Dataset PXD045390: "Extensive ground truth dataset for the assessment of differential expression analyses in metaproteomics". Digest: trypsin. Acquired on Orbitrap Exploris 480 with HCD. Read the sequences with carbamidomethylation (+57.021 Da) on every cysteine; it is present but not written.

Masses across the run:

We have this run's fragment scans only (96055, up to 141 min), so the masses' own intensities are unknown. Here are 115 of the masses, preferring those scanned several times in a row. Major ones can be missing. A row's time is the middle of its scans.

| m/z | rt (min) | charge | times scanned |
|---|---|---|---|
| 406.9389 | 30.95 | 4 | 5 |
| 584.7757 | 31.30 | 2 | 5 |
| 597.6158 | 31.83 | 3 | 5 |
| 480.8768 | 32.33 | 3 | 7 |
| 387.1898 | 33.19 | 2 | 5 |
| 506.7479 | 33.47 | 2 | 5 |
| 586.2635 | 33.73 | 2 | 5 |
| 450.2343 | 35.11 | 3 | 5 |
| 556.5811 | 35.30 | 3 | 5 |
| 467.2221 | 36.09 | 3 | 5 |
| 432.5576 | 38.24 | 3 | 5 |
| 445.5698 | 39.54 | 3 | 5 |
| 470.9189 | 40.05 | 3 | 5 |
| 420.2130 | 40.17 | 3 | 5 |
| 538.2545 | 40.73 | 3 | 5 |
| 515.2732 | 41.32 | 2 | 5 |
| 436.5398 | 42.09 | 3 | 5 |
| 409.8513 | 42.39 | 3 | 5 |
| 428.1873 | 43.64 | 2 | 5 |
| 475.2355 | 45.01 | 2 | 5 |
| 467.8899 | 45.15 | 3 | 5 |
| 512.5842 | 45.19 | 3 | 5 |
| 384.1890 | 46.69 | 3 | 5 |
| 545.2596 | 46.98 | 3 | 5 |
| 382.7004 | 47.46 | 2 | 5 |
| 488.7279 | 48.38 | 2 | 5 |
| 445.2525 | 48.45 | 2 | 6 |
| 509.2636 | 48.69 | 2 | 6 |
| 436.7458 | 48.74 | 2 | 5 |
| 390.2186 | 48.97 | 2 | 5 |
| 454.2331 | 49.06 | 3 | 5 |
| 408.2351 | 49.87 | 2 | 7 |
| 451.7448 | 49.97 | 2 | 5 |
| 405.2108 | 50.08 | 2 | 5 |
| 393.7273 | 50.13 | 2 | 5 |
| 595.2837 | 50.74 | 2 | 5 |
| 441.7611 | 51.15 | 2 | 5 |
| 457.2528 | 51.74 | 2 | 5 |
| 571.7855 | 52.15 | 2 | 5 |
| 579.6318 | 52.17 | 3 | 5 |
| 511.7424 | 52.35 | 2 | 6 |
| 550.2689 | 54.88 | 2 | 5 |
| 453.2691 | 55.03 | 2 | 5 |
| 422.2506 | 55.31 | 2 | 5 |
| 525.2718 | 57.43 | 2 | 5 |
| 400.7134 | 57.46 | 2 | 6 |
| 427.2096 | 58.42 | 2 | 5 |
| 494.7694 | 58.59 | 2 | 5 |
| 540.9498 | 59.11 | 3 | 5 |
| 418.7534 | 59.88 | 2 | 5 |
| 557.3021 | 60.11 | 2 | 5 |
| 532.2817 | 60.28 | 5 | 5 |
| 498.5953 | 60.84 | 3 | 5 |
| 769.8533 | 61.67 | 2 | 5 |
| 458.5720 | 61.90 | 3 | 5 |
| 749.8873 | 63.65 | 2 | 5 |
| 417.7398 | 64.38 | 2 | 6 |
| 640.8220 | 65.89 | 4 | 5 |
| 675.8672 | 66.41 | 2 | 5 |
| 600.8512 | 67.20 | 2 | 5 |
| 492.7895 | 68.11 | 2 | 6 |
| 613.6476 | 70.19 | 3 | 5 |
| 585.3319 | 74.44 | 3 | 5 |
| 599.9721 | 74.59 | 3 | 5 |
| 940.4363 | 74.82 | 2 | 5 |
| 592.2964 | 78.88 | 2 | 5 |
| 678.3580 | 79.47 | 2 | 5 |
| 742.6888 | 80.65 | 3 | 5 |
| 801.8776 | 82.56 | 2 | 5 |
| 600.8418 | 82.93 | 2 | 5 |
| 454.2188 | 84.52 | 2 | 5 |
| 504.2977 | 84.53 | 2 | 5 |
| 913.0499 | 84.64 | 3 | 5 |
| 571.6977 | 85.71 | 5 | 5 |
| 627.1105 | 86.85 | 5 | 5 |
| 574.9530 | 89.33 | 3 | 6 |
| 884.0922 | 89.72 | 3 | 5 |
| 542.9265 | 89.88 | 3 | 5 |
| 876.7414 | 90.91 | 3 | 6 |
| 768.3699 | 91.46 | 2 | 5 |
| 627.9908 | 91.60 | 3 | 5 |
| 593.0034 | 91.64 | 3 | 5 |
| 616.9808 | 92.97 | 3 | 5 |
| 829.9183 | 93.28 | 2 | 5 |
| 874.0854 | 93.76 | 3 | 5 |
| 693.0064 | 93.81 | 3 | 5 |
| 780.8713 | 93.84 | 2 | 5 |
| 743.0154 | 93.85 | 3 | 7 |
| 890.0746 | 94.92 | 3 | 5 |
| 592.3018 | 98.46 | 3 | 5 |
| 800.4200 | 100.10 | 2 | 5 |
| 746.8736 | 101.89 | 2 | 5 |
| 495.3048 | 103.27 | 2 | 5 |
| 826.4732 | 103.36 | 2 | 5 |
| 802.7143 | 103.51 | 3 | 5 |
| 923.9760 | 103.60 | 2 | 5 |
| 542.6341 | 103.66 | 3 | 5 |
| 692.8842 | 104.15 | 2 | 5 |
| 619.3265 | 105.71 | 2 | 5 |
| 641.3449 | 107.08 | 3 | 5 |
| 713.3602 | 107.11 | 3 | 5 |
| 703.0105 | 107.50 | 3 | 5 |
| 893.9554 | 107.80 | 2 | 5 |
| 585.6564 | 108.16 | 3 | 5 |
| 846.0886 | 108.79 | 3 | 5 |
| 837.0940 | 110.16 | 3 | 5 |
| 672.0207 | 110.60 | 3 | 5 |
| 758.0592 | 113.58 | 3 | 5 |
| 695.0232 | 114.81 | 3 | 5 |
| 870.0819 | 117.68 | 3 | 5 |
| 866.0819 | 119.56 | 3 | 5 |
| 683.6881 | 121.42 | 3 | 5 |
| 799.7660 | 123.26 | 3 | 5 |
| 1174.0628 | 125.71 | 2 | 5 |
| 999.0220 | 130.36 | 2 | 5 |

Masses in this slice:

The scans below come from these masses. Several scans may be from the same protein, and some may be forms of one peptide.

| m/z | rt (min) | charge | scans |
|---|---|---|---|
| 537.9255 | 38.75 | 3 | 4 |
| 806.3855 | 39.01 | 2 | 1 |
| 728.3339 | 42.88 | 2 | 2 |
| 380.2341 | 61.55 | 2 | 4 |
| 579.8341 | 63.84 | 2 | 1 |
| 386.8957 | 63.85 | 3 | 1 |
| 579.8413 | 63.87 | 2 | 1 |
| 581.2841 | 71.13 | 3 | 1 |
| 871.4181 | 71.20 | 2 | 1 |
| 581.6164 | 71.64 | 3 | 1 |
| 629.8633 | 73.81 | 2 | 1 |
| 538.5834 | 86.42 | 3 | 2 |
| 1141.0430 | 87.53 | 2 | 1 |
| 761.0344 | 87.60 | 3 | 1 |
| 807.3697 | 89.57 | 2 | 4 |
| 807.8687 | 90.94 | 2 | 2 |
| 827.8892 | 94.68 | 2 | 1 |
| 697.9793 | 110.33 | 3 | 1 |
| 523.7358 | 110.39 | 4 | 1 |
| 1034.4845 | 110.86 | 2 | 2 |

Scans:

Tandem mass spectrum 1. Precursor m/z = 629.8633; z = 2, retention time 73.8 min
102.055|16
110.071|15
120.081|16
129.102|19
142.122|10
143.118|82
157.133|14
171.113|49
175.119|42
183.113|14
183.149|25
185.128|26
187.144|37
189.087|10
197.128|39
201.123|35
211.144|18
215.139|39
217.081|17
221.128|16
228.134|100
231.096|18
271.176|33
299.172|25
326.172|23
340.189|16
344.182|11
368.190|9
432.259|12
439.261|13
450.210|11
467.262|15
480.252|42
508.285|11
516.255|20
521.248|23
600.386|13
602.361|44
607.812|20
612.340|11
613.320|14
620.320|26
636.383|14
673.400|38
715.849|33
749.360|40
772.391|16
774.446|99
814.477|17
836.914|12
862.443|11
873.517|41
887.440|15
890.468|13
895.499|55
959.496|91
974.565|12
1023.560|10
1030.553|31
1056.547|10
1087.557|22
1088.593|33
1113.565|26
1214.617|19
Putative IDs:
1. GLGGTVTAGIVSAR, firm
Fragment matches: a_2 = 143.12, b_2 = 171.11, y_1 = 175.12, b_3 = 228.13, b_5-H2O = 368.19, y_4 = 432.26, b_6-H2O = 467.26, y_6 = 602.36, y_7 = 673.40, y_8 = 774.45, y_9 = 873.52, y_10 = 974.57

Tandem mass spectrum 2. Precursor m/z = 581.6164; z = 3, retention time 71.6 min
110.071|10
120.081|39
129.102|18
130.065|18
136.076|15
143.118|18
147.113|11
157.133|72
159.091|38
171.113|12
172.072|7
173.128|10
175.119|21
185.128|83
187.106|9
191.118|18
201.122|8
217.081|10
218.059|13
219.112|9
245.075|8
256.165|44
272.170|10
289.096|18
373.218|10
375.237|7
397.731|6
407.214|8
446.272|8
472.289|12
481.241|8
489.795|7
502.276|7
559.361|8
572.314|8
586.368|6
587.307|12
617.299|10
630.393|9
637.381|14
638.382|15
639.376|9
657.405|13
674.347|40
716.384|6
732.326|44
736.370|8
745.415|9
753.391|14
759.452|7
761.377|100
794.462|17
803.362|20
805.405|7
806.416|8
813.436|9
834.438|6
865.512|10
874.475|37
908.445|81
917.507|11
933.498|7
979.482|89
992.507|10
Putative IDs:
1. KFTYVNWADDNNVR isolated at M+1, good
Fragment matches: imm. F = 120.08, imm. Y = 136.08, imm. W = 159.09, y_1 = 175.12, y_4 = 502.28, y_5 = 617.30, y_6 = 732.33, b_6-NH3 = 736.37, b_6 = 753.39, y_7 = 803.36

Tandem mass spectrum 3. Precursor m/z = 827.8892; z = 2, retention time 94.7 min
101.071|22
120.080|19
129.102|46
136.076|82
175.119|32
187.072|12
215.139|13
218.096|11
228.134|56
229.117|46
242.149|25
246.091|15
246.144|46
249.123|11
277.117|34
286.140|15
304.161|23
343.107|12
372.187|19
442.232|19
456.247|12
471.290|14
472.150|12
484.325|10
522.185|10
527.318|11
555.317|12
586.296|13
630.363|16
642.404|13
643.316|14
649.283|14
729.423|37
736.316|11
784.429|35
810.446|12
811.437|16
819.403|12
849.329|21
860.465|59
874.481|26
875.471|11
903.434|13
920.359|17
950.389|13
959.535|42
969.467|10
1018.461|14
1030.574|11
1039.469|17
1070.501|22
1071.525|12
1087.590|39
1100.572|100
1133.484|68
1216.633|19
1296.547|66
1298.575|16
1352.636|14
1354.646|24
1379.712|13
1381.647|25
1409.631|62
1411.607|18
Putative IDs:
1. GRDIGSGPYDDYLQV, firm
Fragment matches: imm. Q = 101.07, imm. Y = 136.08, y_2-H2O = 228.13, y_2-NH3 = 229.12, y_2 = 246.14, internal DIG = 286.14, b_6 = 586.30, b_7 = 643.32, b_9 = 903.43, b_10 = 1018.46, b_11 = 1133.48, b_12 = 1296.55, b_13 = 1409.63

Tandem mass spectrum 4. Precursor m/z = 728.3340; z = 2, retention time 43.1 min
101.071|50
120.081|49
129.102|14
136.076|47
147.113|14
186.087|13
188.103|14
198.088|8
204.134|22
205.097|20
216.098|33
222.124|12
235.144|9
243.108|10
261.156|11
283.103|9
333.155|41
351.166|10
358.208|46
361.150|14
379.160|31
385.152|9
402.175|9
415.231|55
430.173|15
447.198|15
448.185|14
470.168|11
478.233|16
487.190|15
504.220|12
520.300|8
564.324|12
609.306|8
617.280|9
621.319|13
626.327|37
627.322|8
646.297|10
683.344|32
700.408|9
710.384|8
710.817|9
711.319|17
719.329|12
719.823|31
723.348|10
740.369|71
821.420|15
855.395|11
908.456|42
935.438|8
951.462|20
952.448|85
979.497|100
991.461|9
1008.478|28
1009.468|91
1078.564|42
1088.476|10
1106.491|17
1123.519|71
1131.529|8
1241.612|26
Putative IDs:
1. FGQNGPN[+0.9840]GGPNGPGGK, firm
Fragment matches: imm. Q = 101.07, imm. F = 120.08, y_1-H2O = 129.10, y_1 = 147.11, internal GQ = 186.09, y_2 = 204.13, b_2 = 205.10, internal QN = 243.11, y_3 = 261.16, b_3 = 333.16, y_4 = 358.21, y_5 = 415.23, b_4-NH3 = 430.17, b_4 = 447.20, b_5-NH3 = 487.19, b_5 = 504.22, y_7 = 626.33, y_8 = 683.34, p-H2O++ = 719.33, p-NH3++ = 719.82, y_9-NH3 = 723.35, y_9 = 740.37, y_10 = 855.40, y_11 = 952.45, y_12 = 1009.47, y_13-NH3 = 1106.49, y_13 = 1123.52

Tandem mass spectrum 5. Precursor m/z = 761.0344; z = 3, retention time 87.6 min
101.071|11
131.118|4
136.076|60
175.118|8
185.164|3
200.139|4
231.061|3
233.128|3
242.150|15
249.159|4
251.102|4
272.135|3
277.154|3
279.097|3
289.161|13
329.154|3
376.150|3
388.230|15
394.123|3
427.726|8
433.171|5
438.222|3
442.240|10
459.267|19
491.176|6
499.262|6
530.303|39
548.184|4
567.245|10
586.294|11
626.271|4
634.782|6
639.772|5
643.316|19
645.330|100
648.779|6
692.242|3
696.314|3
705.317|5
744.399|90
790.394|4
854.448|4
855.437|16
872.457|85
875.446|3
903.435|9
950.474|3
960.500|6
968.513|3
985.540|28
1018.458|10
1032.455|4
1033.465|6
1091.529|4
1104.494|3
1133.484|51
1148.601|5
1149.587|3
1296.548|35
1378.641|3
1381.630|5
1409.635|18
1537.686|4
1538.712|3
Compared with scan 3, the neutral mass is about 626.32 Da heavier. Shared peaks include that scan's b_6, b_7, b_9, b_10, b_11, b_12 and b_13. Shifted by that mass: scan 3's y_2 to 872.46 (y_8 here).
Putative IDs:
1. GRDIGSGPYDDYLQVDAAVNR, firm
Fragment matches: imm. Q = 101.07, imm. Y = 136.08, y_1 = 175.12, internal DD = 231.06, internal LQ = 242.15, internal YL-CO = 249.16, internal YD-CO = 251.10, y_2-NH3 = 272.14, internal YL = 277.15, internal YD = 279.10, y_2 = 289.16, b_3 = 329.15, internal PYD = 376.15, y_3 = 388.23, internal YDD = 394.12, y_8-H2O++ = 427.73, internal GPYD = 433.17, b_4 = 442.24, y_4 = 459.27, internal PYDD = 491.18, b_5 = 499.26, y_5 = 530.30, b_11++ = 567.25, b_6 = 586.29, b_12-H2O++ = 639.77, b_7 = 643.32, y_6 = 645.33, b_12++ = 648.78, b_13-H2O++ = 696.31, b_13++ = 705.32, y_7 = 744.40, y_8-H2O = 854.45, y_8-NH3 = 855.44, y_8 = 872.46, b_9 = 903.44, y_9-NH3 = 968.51, y_9 = 985.54, b_10 = 1018.46, b_11 = 1133.48, y_10 = 1148.60, b_12 = 1296.55, a_13 = 1381.63, b_13 = 1409.64, b_14 = 1537.69

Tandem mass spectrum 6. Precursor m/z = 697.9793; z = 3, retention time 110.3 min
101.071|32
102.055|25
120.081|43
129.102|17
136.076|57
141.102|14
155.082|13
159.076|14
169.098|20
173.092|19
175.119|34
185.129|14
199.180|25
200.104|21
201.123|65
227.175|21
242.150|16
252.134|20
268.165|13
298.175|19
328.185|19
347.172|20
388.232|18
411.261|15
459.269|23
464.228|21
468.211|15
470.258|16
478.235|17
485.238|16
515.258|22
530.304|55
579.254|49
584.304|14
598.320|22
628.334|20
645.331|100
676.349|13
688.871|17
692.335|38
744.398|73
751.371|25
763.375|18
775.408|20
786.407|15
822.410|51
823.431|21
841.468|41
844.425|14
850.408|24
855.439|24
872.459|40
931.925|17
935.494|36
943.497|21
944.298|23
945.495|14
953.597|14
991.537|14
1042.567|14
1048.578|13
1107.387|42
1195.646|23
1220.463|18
Putative IDs:
1. DIGSGPYDDYLQVDAAVNR and an aluminium ion in place of three protons (+23.958 Da), position not fixed by the fragments, tentative
Fragment matches: imm. Q = 101.07, imm. Y = 136.08, y_1 = 175.12, a_2 = 201.12, internal AAV = 242.15, y_3 = 388.23, y_4 = 459.27, y_5 = 530.30, y_6 = 645.33, y_7 = 744.40, y_8-NH3 = 855.44, y_8 = 872.46, b_10 = 1107.39, b_11 = 1220.46

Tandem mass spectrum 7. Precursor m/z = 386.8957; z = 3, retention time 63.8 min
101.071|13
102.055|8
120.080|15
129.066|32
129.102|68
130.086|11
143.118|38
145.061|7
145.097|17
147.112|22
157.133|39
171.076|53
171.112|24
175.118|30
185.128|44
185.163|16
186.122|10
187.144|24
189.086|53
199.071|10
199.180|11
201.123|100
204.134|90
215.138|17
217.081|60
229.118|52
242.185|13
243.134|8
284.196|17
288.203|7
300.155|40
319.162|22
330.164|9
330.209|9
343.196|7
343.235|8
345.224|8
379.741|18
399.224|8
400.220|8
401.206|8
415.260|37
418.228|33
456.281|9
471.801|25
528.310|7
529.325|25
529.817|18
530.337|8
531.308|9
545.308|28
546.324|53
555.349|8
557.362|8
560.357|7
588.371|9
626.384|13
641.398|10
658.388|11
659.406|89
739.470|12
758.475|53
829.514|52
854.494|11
Putative IDs:
1. TDLAVLKVDGK, firm
Fragment matches: y_1-H2O = 129.10, y_1-NH3 = 130.09, internal AV-CO = 143.12, y_1 = 147.11, internal LA-CO = 157.13, internal AV = 171.11, internal LA = 185.13, y_2-H2O = 186.12, a_2 = 189.09, b_2-H2O = 199.07, internal DL-CO = 201.12, y_2 = 204.13, b_2 = 217.08, internal DL = 229.12, internal LK = 242.19, internal LAV = 284.20, internal DLA = 300.16, y_3 = 319.16, b_3 = 330.16, y_6++ = 330.21, internal KVD = 343.20, y_7++ = 379.74, internal DLAV = 399.22, y_4-H2O = 400.22, b_4 = 401.21, y_8++ = 415.26, y_4 = 418.23, internal LKVD = 456.28, y_9++ = 471.80, y_5-H2O = 528.31, y_5 = 546.32, y_6-H2O = 641.40, y_6 = 659.41, y_7 = 758.48, y_8 = 829.51

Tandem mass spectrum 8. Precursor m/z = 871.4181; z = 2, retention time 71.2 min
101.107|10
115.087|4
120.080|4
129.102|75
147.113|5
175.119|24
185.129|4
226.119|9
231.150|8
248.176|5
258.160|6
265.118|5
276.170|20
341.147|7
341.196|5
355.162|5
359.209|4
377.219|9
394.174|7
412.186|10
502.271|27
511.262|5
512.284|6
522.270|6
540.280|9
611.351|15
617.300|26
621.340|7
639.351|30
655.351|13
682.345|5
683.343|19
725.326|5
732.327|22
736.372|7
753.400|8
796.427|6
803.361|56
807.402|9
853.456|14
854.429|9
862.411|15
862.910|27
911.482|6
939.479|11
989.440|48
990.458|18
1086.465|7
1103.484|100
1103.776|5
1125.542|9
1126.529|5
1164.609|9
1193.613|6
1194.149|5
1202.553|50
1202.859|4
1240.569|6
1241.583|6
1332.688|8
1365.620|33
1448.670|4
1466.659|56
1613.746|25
Putative IDs:
1. KFTYVNWADDNNVR, firm
Fragment matches: a_1 = 101.11, imm. F = 120.08, y_1 = 175.12, a_2 = 248.18, b_2-H2O = 258.16, internal TY = 265.12, b_2 = 276.17, b_3-H2O = 359.21, b_3 = 377.22, internal FTY-H2O = 394.17, internal FTY = 412.19, y_4 = 502.27, a_4 = 512.28, b_4-H2O = 522.27, b_4 = 540.28, a_5 = 611.35, y_5 = 617.30, b_5-H2O = 621.34, b_5 = 639.35, y_12-NH3++ = 725.33, y_6 = 732.33, b_6-NH3 = 736.37, b_6 = 753.40, y_7 = 803.36, p-H2O++ = 862.41, p-NH3++ = 862.91, a_7 = 911.48, b_7 = 939.48, y_8 = 989.44, y_9-NH3 = 1086.47, y_9 = 1103.48, b_9 = 1125.54, y_10 = 1202.55, b_10 = 1240.57, y_11 = 1365.62, y_12-H2O = 1448.67, y_12 = 1466.66, y_13 = 1613.75

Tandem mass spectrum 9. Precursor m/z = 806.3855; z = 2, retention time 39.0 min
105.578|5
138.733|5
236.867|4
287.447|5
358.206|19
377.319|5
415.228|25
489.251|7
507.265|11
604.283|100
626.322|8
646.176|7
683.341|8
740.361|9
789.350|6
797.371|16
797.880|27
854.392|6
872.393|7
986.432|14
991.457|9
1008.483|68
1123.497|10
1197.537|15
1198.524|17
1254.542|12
Compared with scan 4, the neutral mass is about 156.10 Da heavier. Shared peaks include that scan's y_4, y_5, y_7, y_8, y_9 and y_13. Shifted by that mass: that scan's b_3 to 489.25 (b_4 here).
Putative IDs:
1. RFGQN[+0.9840]GPNGGPNGPGGK, good
Fragment matches: y_4 = 358.21, y_5 = 415.23, b_4 = 489.25, b_5 = 604.28, y_7 = 626.32, y_8 = 683.34, y_9 = 740.36, p-H2O++ = 797.37, p-NH3++ = 797.88, b_8-H2O = 854.39, b_8 = 872.39, b_10 = 986.43, y_12-NH3 = 991.46, y_12 = 1008.48, y_13 = 1123.50, b_12 = 1197.54, b_13 = 1254.54

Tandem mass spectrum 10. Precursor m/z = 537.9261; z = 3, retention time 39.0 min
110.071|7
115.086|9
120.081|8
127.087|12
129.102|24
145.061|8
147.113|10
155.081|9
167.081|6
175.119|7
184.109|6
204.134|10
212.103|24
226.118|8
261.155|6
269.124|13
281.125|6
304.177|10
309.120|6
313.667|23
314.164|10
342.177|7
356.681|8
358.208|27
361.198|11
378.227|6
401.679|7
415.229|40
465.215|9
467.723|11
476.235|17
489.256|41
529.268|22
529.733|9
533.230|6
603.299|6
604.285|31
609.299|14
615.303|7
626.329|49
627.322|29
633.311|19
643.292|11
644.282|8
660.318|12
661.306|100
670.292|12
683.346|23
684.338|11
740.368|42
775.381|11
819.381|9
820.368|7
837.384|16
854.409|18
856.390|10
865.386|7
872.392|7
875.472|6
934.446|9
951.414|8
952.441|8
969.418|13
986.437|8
The same neutral mass as scan 9, in a different charge state and at about the same time. Recurring here: scan 9's b_5, b_8, b_10, y_4, y_5, y_7, y_8 and y_9.
Putative IDs:
1. RFGQN[+0.9840]GPNGGPNGPGGK, firm
Fragment matches: imm. F = 120.08, internal GP-CO = 127.09, y_1-H2O = 129.10, y_1 = 147.11, internal GP = 155.08, internal PN-CO = 184.11, y_2 = 204.13, internal PN = 212.10, y_3 = 261.16, internal GPN = 269.12, b_2 = 304.18, y_7++ = 313.67, y_8++ = 342.18, y_4 = 358.21, b_3 = 361.20, y_5 = 415.23, b_9++ = 465.22, y_11-NH3++ = 467.72, y_11++ = 476.24, b_4 = 489.26, y_6 = 529.27, b_5 = 604.29, y_7-NH3 = 609.30, y_7 = 626.33, a_6 = 633.31, b_6-H2O = 643.29, b_6-NH3 = 644.28, b_6 = 661.31, y_8 = 683.35, y_9 = 740.37, y_10-NH3 = 837.38, y_10 = 854.41, b_8 = 872.39, b_10-NH3 = 969.42, b_10 = 986.44

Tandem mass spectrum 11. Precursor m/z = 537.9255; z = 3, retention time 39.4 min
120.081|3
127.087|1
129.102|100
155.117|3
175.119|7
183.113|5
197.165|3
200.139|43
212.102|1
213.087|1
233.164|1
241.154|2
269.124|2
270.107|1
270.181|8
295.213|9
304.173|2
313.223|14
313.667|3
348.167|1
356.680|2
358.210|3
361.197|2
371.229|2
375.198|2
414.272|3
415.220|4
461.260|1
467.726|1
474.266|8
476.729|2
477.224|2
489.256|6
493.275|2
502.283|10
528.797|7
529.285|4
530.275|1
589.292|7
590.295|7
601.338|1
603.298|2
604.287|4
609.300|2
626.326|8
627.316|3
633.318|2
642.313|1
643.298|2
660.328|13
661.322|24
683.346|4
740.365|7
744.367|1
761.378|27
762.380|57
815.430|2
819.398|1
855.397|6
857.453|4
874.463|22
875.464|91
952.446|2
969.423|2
The same neutral mass as scan 9, at another charge and at about the same time. A modification may sit on another residue here, which would move the fragments between the two sites. Recurring here: scan 9's b_4, y_4, y_7, y_8 and y_9.
Putative IDs:
1. RFGQNGPN[+0.9840]GGPNGPGGK, good
Fragment matches: imm. F = 120.08, y_1-H2O = 129.10, b_2 = 304.17, y_7++ = 313.67, y_4 = 358.21, b_3 = 361.20, a_4 = 461.26, y_11++ = 476.73, b_4 = 489.26, b_5 = 603.30, y_7-NH3 = 609.30, y_7 = 626.33, b_6-H2O = 642.31, b_6-NH3 = 643.30, b_6 = 660.33, y_8 = 683.35, y_9 = 740.37, y_10 = 855.40, y_11 = 952.45, b_10-NH3 = 969.42

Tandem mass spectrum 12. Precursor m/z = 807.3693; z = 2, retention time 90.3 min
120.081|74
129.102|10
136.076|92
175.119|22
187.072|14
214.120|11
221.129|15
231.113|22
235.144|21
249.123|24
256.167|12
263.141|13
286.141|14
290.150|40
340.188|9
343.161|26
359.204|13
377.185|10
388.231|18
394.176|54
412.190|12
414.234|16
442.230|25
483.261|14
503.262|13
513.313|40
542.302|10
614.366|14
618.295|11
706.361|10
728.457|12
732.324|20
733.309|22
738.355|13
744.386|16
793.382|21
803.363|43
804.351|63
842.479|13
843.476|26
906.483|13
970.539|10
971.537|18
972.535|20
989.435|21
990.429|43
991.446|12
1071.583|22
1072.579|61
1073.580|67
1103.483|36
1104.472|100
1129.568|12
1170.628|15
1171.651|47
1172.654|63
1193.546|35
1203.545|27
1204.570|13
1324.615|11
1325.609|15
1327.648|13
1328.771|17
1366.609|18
Compared with scan 8, this peptide measures about 128.10 Da lighter. Recurring here: that scan's y_1, y_6, y_7, y_8 and y_9. Moved by the same mass: that scan's b_3 to 249.12 (b_2 here), b_4 to 412.19 (b_3 here).
Putative IDs:
1. FTYVNWADDNNVR, firm
Fragment matches: imm. F = 120.08, imm. Y = 136.08, y_1 = 175.12, a_2 = 221.13, b_2-H2O = 231.11, b_2 = 249.12, y_3 = 388.23, b_3-H2O = 394.18, b_3 = 412.19, y_6 = 732.32, y_7 = 803.36, y_8 = 989.44, y_9 = 1103.48
Further peaks fit a co-eluting peptide: GEVGVVTQDLTPGLAR, charge 2, m/z 806.44; its peaks: b_2 = 187.07, b_3 = 286.14, b_4 = 343.16, b_5 = 442.23, y_5 = 513.31, y_6 = 614.37, y_10 = 1071.58

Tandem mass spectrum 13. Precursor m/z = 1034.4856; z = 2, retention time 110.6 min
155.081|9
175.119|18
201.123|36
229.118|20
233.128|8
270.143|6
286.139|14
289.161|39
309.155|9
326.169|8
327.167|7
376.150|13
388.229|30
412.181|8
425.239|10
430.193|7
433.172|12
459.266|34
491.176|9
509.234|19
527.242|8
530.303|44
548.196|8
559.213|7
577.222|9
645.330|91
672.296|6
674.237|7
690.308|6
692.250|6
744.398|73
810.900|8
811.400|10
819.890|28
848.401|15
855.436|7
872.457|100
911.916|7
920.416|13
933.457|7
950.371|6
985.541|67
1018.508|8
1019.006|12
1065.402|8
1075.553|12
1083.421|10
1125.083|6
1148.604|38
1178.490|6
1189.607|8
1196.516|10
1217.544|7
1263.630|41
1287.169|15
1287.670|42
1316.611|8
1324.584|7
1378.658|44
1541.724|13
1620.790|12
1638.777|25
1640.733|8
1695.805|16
Compared with scan 5, this peptide measures about 213.12 Da lighter. Recurring here: scan 5's y_3, y_4, y_5, y_6, y_7, y_8, y_9 and y_10. Shifted by that mass: that scan's b_4 to 229.12 (b_2 here), b_5 to 286.14 (b_3 here), b_7 to 430.19 (b_5 here), b_9 to 690.31 (b_7 here), b_12 to 1083.42 (b_10 here).
Putative IDs:
1. DIGSGPYDDYLQVDAAVNR, firm
Fragment matches: internal GP = 155.08, y_1 = 175.12, a_2 = 201.12, b_2 = 229.12, b_3 = 286.14, y_2 = 289.16, internal PYD = 376.15, y_3 = 388.23, b_5-H2O = 412.18, b_5 = 430.19, internal GPYD = 433.17, y_4 = 459.27, internal PYDD = 491.18, b_6-H2O = 509.23, b_6 = 527.24, y_5 = 530.30, y_6 = 645.33, b_7-H2O = 672.30, b_7 = 690.31, y_7 = 744.40, y_14++ = 819.89, y_15++ = 848.40, y_8-NH3 = 855.44, y_8 = 872.46, y_17-NH3++ = 911.92, y_9 = 985.54, b_10 = 1083.42, y_10 = 1148.60, b_11-H2O = 1178.49, b_11 = 1196.52, y_11 = 1263.63, y_12 = 1378.66, y_13 = 1541.72, y_14 = 1638.78, y_15 = 1695.81

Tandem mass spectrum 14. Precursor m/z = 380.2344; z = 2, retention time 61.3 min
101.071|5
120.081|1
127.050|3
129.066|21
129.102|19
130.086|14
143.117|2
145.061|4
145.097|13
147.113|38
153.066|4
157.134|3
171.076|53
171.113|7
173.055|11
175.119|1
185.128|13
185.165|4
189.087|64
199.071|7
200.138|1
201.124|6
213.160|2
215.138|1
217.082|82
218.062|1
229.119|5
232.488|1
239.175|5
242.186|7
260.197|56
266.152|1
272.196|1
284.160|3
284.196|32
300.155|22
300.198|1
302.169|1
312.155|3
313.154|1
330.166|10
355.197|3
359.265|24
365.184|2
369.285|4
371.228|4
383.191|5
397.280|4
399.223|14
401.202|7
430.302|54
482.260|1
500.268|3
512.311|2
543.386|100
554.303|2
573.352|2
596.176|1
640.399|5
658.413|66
Against scan 7, the neutral mass is about 399.21 Da lighter. Recurring here: scan 7's b_2, b_3, b_4 and y_1. Shifted by that mass, divided by the ion's charge: that scan's y_6 to 260.20 (y_2 here), y_7 to 359.27 (y_3 here), y_8 to 430.30 (y_4 here), y_9++ to 272.20 (y_5++ here).
Putative IDs:
1. TDLAVLK, firm
Fragment matches: y_1-H2O = 129.10, y_1-NH3 = 130.09, internal AV-CO = 143.12, y_1 = 147.11, internal LA-CO = 157.13, internal AV = 171.11, internal LA = 185.13, internal VL-CO = 185.17, a_2 = 189.09, b_2-H2O = 199.07, internal DL-CO = 201.12, internal VL = 213.16, b_2 = 217.08, internal DL = 229.12, y_2-H2O = 242.19, y_2 = 260.20, y_5++ = 272.20, internal LAV = 284.20, internal DLA = 300.16, a_3 = 302.17, b_3-H2O = 312.16, b_3 = 330.17, y_3 = 359.27, p-H2O++ = 371.23, b_4-H2O = 383.19, internal LAVL = 397.28, internal DLAV = 399.22, b_4 = 401.20, y_4 = 430.30, b_5-H2O = 482.26, b_5 = 500.27, y_5 = 543.39, y_6-H2O = 640.40, y_6 = 658.41

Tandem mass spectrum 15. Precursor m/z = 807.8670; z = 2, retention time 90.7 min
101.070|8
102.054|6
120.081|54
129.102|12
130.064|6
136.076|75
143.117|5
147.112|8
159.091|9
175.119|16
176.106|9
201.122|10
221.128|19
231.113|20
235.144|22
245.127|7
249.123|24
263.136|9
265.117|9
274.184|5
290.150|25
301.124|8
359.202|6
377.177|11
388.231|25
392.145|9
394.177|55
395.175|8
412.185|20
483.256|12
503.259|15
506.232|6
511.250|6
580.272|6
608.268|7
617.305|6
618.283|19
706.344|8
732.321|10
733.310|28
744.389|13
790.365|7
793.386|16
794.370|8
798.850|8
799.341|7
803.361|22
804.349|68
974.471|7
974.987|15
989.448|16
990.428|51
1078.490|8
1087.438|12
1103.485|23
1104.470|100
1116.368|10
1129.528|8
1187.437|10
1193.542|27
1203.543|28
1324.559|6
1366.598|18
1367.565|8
Against scan 12, this peptide measures about 1.00 Da heavier. The peaks in common include that scan's b_2, b_3, y_1 and y_3. Shifted by that mass: that scan's y_6 to 733.31, y_7 to 804.35, y_8 to 990.43, y_9 to 1104.47.
Putative IDs:
1. FTYVNWADDN[+0.9840]NVR, good
Fragment matches: imm. F = 120.08, imm. Y = 136.08, imm. W = 159.09, y_1 = 175.12, a_2 = 221.13, b_2-H2O = 231.11, b_2 = 249.12, internal TY = 265.12, y_2 = 274.18, y_3 = 388.23, b_3-H2O = 394.18, b_3 = 412.19, y_4 = 503.26, b_4 = 511.25, b_5-NH3 = 608.27, y_5 = 618.28, y_6 = 733.31, p-H2O++ = 798.85, p-NH3++ = 799.34, y_7 = 804.35, y_8 = 990.43, y_9-NH3 = 1087.44, y_9 = 1104.47, y_10 = 1203.54, y_11 = 1366.60

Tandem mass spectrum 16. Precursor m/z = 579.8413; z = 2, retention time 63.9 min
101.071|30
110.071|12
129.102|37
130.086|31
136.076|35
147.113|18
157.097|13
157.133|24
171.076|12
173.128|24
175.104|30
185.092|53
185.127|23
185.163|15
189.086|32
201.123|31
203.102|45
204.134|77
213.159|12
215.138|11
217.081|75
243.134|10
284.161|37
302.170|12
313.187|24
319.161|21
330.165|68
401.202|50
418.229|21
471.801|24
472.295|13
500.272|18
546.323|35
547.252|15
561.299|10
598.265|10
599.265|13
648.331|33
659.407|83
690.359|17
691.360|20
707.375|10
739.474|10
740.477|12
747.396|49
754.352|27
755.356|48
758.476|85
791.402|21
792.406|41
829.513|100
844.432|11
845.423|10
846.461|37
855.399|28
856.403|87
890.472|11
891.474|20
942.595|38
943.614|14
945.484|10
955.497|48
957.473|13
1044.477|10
Same neutral mass as scan 7, at another charge and at about the same time. Shared peaks include scan 7's y_2, y_3, y_4, y_5, y_6, y_7, y_8 and y_9++.
Putative IDs:
1. TDLAVLKVDGK, firm
Fragment matches: y_1-H2O = 129.10, y_1-NH3 = 130.09, y_1 = 147.11, internal LA-CO = 157.13, internal LA = 185.13, internal VL-CO = 185.16, a_2 = 189.09, y_2 = 204.13, internal VL = 213.16, b_2 = 217.08, a_3 = 302.17, y_3 = 319.16, b_3 = 330.17, b_4 = 401.20, y_4 = 418.23, y_9++ = 471.80, b_5 = 500.27, y_5 = 546.32, y_6 = 659.41, y_7 = 758.48, y_8 = 829.51, y_9 = 942.60

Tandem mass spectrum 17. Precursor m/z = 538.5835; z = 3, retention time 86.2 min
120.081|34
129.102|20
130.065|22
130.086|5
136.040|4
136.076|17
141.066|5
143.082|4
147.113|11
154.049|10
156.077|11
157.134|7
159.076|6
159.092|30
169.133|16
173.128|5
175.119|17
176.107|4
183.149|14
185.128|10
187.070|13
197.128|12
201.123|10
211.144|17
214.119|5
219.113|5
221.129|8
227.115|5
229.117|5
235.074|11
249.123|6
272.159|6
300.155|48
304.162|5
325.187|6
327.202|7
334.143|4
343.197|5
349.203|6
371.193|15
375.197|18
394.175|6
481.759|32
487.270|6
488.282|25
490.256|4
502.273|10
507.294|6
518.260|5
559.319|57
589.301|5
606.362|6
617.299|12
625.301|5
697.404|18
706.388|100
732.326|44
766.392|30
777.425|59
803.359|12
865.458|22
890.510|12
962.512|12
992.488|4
The same neutral mass as scan 12, in a different charge state, but 4 min earlier. The peaks in common include that scan's b_2, y_1, y_6 and y_7.
Putative IDs:
1. FTYVNWADDNNVR, firm
Fragment matches: imm. F = 120.08, imm. Y = 136.08, imm. W = 159.09, y_1 = 175.12, a_2 = 221.13, b_2 = 249.12, b_3-H2O = 394.18, y_4 = 502.27, y_5 = 617.30, b_5 = 625.30, y_6 = 732.33, y_7 = 803.36
Further peaks fit a co-eluting peptide: ADLAFAIAER, charge 2, m/z 538.79; its peaks: b_2 = 187.07, b_3 = 300.16, y_2 = 304.16, b_4 = 371.19, y_3 = 375.20, y_4 = 488.28, b_5 = 518.26, y_5 = 559.32, b_6 = 589.30, y_6 = 706.39, y_7 = 777.43, y_8 = 890.51

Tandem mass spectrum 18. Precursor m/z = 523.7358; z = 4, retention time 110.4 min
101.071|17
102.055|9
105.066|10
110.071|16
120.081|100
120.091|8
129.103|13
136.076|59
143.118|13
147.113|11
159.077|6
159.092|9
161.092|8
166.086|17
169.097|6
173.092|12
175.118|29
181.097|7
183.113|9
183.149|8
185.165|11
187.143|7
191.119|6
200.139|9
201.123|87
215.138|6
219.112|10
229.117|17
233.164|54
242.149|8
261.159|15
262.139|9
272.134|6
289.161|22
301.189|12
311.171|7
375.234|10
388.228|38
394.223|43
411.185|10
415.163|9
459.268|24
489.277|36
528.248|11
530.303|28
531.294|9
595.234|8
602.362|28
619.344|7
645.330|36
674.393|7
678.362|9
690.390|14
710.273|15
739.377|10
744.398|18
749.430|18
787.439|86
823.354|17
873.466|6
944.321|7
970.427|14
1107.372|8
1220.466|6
Relative to scan 13, this peptide measures about 23.96 Da heavier. Recurring here: that scan's b_2, y_1, y_2, y_3, y_4, y_5, y_6 and y_7. Shifted by that mass: that scan's b_10 to 1107.37, b_11 to 1220.47.
Putative IDs:
1. DIGSGPYDDYLQVDAAVNR, carrying an aluminium ion in place of three protons (+23.958 Da) at an undetermined site, good
Fragment matches: imm. Q = 101.07, imm. Y = 136.08, y_1 = 175.12, a_2 = 201.12, b_2 = 229.12, internal AAV = 242.15, y_2-NH3 = 272.13, y_2 = 289.16, y_3 = 388.23, y_4 = 459.27, y_5 = 530.30, y_6 = 645.33, y_7 = 744.40, y_14-NH3++ = 823.35, b_9 = 944.32, b_10 = 1107.37, b_11 = 1220.47

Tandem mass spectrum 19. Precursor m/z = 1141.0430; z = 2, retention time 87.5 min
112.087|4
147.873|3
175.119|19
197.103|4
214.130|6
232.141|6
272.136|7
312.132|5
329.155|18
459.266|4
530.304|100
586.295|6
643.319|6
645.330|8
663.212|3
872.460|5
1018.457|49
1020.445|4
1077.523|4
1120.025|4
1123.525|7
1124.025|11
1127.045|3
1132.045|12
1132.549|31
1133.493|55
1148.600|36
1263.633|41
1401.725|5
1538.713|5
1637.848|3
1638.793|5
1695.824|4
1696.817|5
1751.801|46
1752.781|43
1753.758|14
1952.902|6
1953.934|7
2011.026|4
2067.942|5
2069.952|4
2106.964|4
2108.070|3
Same neutral mass as scan 5, in a different charge state and at about the same time. Shared peaks include that scan's b_10, b_11, y_1, y_4, y_5, y_6, y_8 and y_10.
Putative IDs:
1. GRDIGSGPYDDYLQVDAAVNR, firm
Fragment matches: imm. R-NH3 = 112.09, y_1 = 175.12, b_2-NH3 = 197.10, b_2 = 214.13, y_2-NH3 = 272.14, b_3-NH3 = 312.13, b_3 = 329.16, y_4 = 459.27, y_5 = 530.30, b_6 = 586.30, b_7 = 643.32, y_6 = 645.33, y_8 = 872.46, b_10 = 1018.46, p-H2O++ = 1132.05, p-NH3++ = 1132.55, b_11 = 1133.49, y_10 = 1148.60, y_11 = 1263.63, y_14 = 1638.79, y_15 = 1695.82, y_15 isotope = 1696.82, b_16 = 1751.80, y_18 = 1952.90, y_19 = 2067.94, b_20 = 2106.96

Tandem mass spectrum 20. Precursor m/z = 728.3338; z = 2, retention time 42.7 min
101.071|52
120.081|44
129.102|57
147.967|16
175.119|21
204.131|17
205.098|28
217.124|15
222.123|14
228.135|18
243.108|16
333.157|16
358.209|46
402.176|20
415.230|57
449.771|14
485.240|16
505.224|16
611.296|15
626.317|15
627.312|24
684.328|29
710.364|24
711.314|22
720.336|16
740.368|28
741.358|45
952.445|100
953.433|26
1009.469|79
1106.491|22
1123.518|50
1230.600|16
The same precursor as scan 4 and at about the same time. A modification may sit on another residue here, which would move the fragments between the two sites. Shared peaks include scan 4's b_2, b_3, y_2, y_4, y_5, y_11, y_12 and y_13.
Putative IDs:
1. FGQNGPNGGPN[+0.9840]GPGGK, good
Fragment matches: imm. Q = 101.07, imm. F = 120.08, y_1-H2O = 129.10, y_2 = 204.13, b_2 = 205.10, internal QN = 243.11, b_3 = 333.16, y_4 = 358.21, y_5 = 415.23, y_7 = 627.31, y_8 = 684.33, y_9 = 741.36, y_11 = 952.45, y_12 = 1009.47, y_13-NH3 = 1106.49, y_13 = 1123.52

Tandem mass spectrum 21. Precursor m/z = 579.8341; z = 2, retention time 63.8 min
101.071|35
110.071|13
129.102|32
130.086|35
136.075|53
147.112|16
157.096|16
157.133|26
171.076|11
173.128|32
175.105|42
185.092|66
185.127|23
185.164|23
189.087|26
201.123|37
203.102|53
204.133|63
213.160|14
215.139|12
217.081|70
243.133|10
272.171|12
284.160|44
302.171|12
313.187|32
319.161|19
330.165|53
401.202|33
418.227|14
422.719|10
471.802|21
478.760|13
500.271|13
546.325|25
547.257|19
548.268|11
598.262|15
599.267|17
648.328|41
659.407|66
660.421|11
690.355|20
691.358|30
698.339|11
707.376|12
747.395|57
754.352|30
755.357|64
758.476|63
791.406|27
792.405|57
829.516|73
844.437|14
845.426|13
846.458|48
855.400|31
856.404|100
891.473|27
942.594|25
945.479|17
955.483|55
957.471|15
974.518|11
Same neutral mass as scan 7, at another charge and at about the same time. Shared peaks include that scan's y_2, y_3, y_4, y_5, y_6, y_7, y_8 and y_9++.
Putative IDs:
1. TDLAVLKVDGK, good
Fragment matches: y_1-H2O = 129.10, y_1-NH3 = 130.09, y_1 = 147.11, a_2 = 189.09, y_2 = 204.13, b_2 = 217.08, a_3 = 302.17, y_3 = 319.16, b_3 = 330.17, b_4 = 401.20, y_4 = 418.23, y_9++ = 471.80, b_5 = 500.27, y_5 = 546.33, y_6 = 659.41, y_7 = 758.48, y_8 = 829.52, y_9 = 942.59

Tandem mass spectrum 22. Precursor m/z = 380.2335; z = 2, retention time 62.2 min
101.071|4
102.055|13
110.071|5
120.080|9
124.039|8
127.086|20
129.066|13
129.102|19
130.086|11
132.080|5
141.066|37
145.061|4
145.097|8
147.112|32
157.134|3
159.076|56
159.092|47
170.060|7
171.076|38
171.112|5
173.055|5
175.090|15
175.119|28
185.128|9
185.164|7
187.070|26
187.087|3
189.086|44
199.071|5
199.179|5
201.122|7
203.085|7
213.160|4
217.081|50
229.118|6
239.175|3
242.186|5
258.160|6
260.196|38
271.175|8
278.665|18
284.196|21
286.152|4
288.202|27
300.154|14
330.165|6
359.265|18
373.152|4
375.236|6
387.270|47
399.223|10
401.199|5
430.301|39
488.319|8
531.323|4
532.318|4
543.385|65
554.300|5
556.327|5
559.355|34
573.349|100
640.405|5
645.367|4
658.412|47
Same precursor as scan 14. Recurring here: scan 14's b_3, b_4, y_1, y_2, y_3, y_4, y_5 and y_6.
Putative IDs:
1. TDLAVLK, firm
Fragment matches: y_1-H2O = 129.10, y_1-NH3 = 130.09, y_1 = 147.11, a_2 = 189.09, b_2-H2O = 199.07, b_2 = 217.08, y_2-H2O = 242.19, y_2 = 260.20, internal LAV = 284.20, internal DLA = 300.15, b_3 = 330.17, y_3 = 359.27, internal DLAV = 399.22, b_4 = 401.20, y_4 = 430.30, y_5 = 543.39, y_6-H2O = 640.41, y_6 = 658.41

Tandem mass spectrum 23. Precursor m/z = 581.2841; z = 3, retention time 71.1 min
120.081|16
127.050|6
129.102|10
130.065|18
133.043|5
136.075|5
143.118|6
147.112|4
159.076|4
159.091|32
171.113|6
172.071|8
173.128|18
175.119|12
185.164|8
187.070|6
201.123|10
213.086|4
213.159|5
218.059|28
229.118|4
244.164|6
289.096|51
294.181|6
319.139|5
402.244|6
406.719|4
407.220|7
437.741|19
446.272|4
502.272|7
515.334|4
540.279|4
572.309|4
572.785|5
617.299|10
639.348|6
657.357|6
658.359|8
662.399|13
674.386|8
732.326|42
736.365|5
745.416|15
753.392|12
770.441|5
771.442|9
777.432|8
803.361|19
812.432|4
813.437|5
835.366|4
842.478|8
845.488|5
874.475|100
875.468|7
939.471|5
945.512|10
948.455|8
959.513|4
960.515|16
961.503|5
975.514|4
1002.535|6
The same neutral mass as scan 8, at another charge and at about the same time. Shared peaks include scan 8's b_5, b_6, b_7, y_1, y_4, y_5, y_6 and y_7.
Putative IDs:
1. KFTYVNWADDNNVR, firm
Fragment matches: imm. F = 120.08, imm. Y = 136.08, imm. W = 159.09, y_1 = 175.12, y_4 = 502.27, b_4 = 540.28, y_5 = 617.30, b_5 = 639.35, y_6 = 732.33, b_6-NH3 = 736.37, b_6 = 753.39, y_7 = 803.36, b_7 = 939.47
Further peaks fit a co-eluting peptide: CGAPDFIVQR, charge 2, m/z 581.79; its peaks: b_2 = 218.06, b_3 = 289.10, y_3 = 402.24, y_5 = 662.40, y_7 = 874.48, y_8 = 945.51, y_9 = 1002.54

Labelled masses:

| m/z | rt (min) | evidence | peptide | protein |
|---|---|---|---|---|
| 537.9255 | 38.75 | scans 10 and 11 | RFGQN[+0.9840]GPNGGPNGPGGK | degP1 |
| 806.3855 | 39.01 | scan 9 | RFGQN[+0.9840]GPNGGPNGPGGK | degP1 |
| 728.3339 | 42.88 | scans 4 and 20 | FGQNGPN[+0.9840]GGPNGPGGK | degP1 |
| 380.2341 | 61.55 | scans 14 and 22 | TDLAVLK | degP1 (or a close relative) |
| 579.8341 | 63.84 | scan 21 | TDLAVLKVDGK | degP1 |
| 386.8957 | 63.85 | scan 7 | TDLAVLKVDGK | degP1 |
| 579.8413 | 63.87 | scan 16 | TDLAVLKVDGK | degP1 |
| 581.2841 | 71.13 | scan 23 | KFTYVNWADDNNVR | degP1 |
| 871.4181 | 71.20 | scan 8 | KFTYVNWADDNNVR | degP1 |
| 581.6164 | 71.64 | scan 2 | KFTYVNWADDNNVR isolated at M+1 | degP1 |
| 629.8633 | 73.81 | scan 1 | GLGGTVTAGIVSAR | degP1 |
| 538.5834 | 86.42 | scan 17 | FTYVNWADDNNVR | degP1 |
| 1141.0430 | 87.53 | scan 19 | GRDIGSGPYDDYLQVDAAVNR | degP1 |
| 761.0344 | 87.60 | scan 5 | GRDIGSGPYDDYLQVDAAVNR | degP1 |
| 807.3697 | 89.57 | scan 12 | FTYVNWADDNNVR | degP1 |
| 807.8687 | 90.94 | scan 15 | FTYVNWADDN[+0.9840]NVR | degP1 |
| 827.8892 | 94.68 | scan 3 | GRDIGSGPYDDYLQV | degP1 |
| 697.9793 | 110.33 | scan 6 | DIGSGPYDDYLQVDAAVNR with an aluminium ion in place of three protons (+23.958 Da) (unlocalised) (only a guess) | degP1, if the peptide is right |
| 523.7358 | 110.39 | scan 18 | DIGSGPYDDYLQVDAAVNR and an aluminium ion in place of three protons (+23.958 Da), position not fixed by the fragments | degP1 |
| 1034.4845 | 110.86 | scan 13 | DIGSGPYDDYLQVDAAVNR | degP1 |

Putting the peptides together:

- Scans 1, 2, 3, 4, 5, 7, 8, 9, 10, 11, 12, 13, 14, 15, 16, 17, 18, 19, 20, 21, 22 and 23: 10 peptides of Probable periplasmic serine endoprotease DegP-like (degP1, Q1MJC5, Rhizobium johnstonii). These scans cover residues 123-139, 193-203, 206-219 and 232-266 of its 531 residues. 1 of the peptides could also come from a close relative. Scan 6 may belong here too.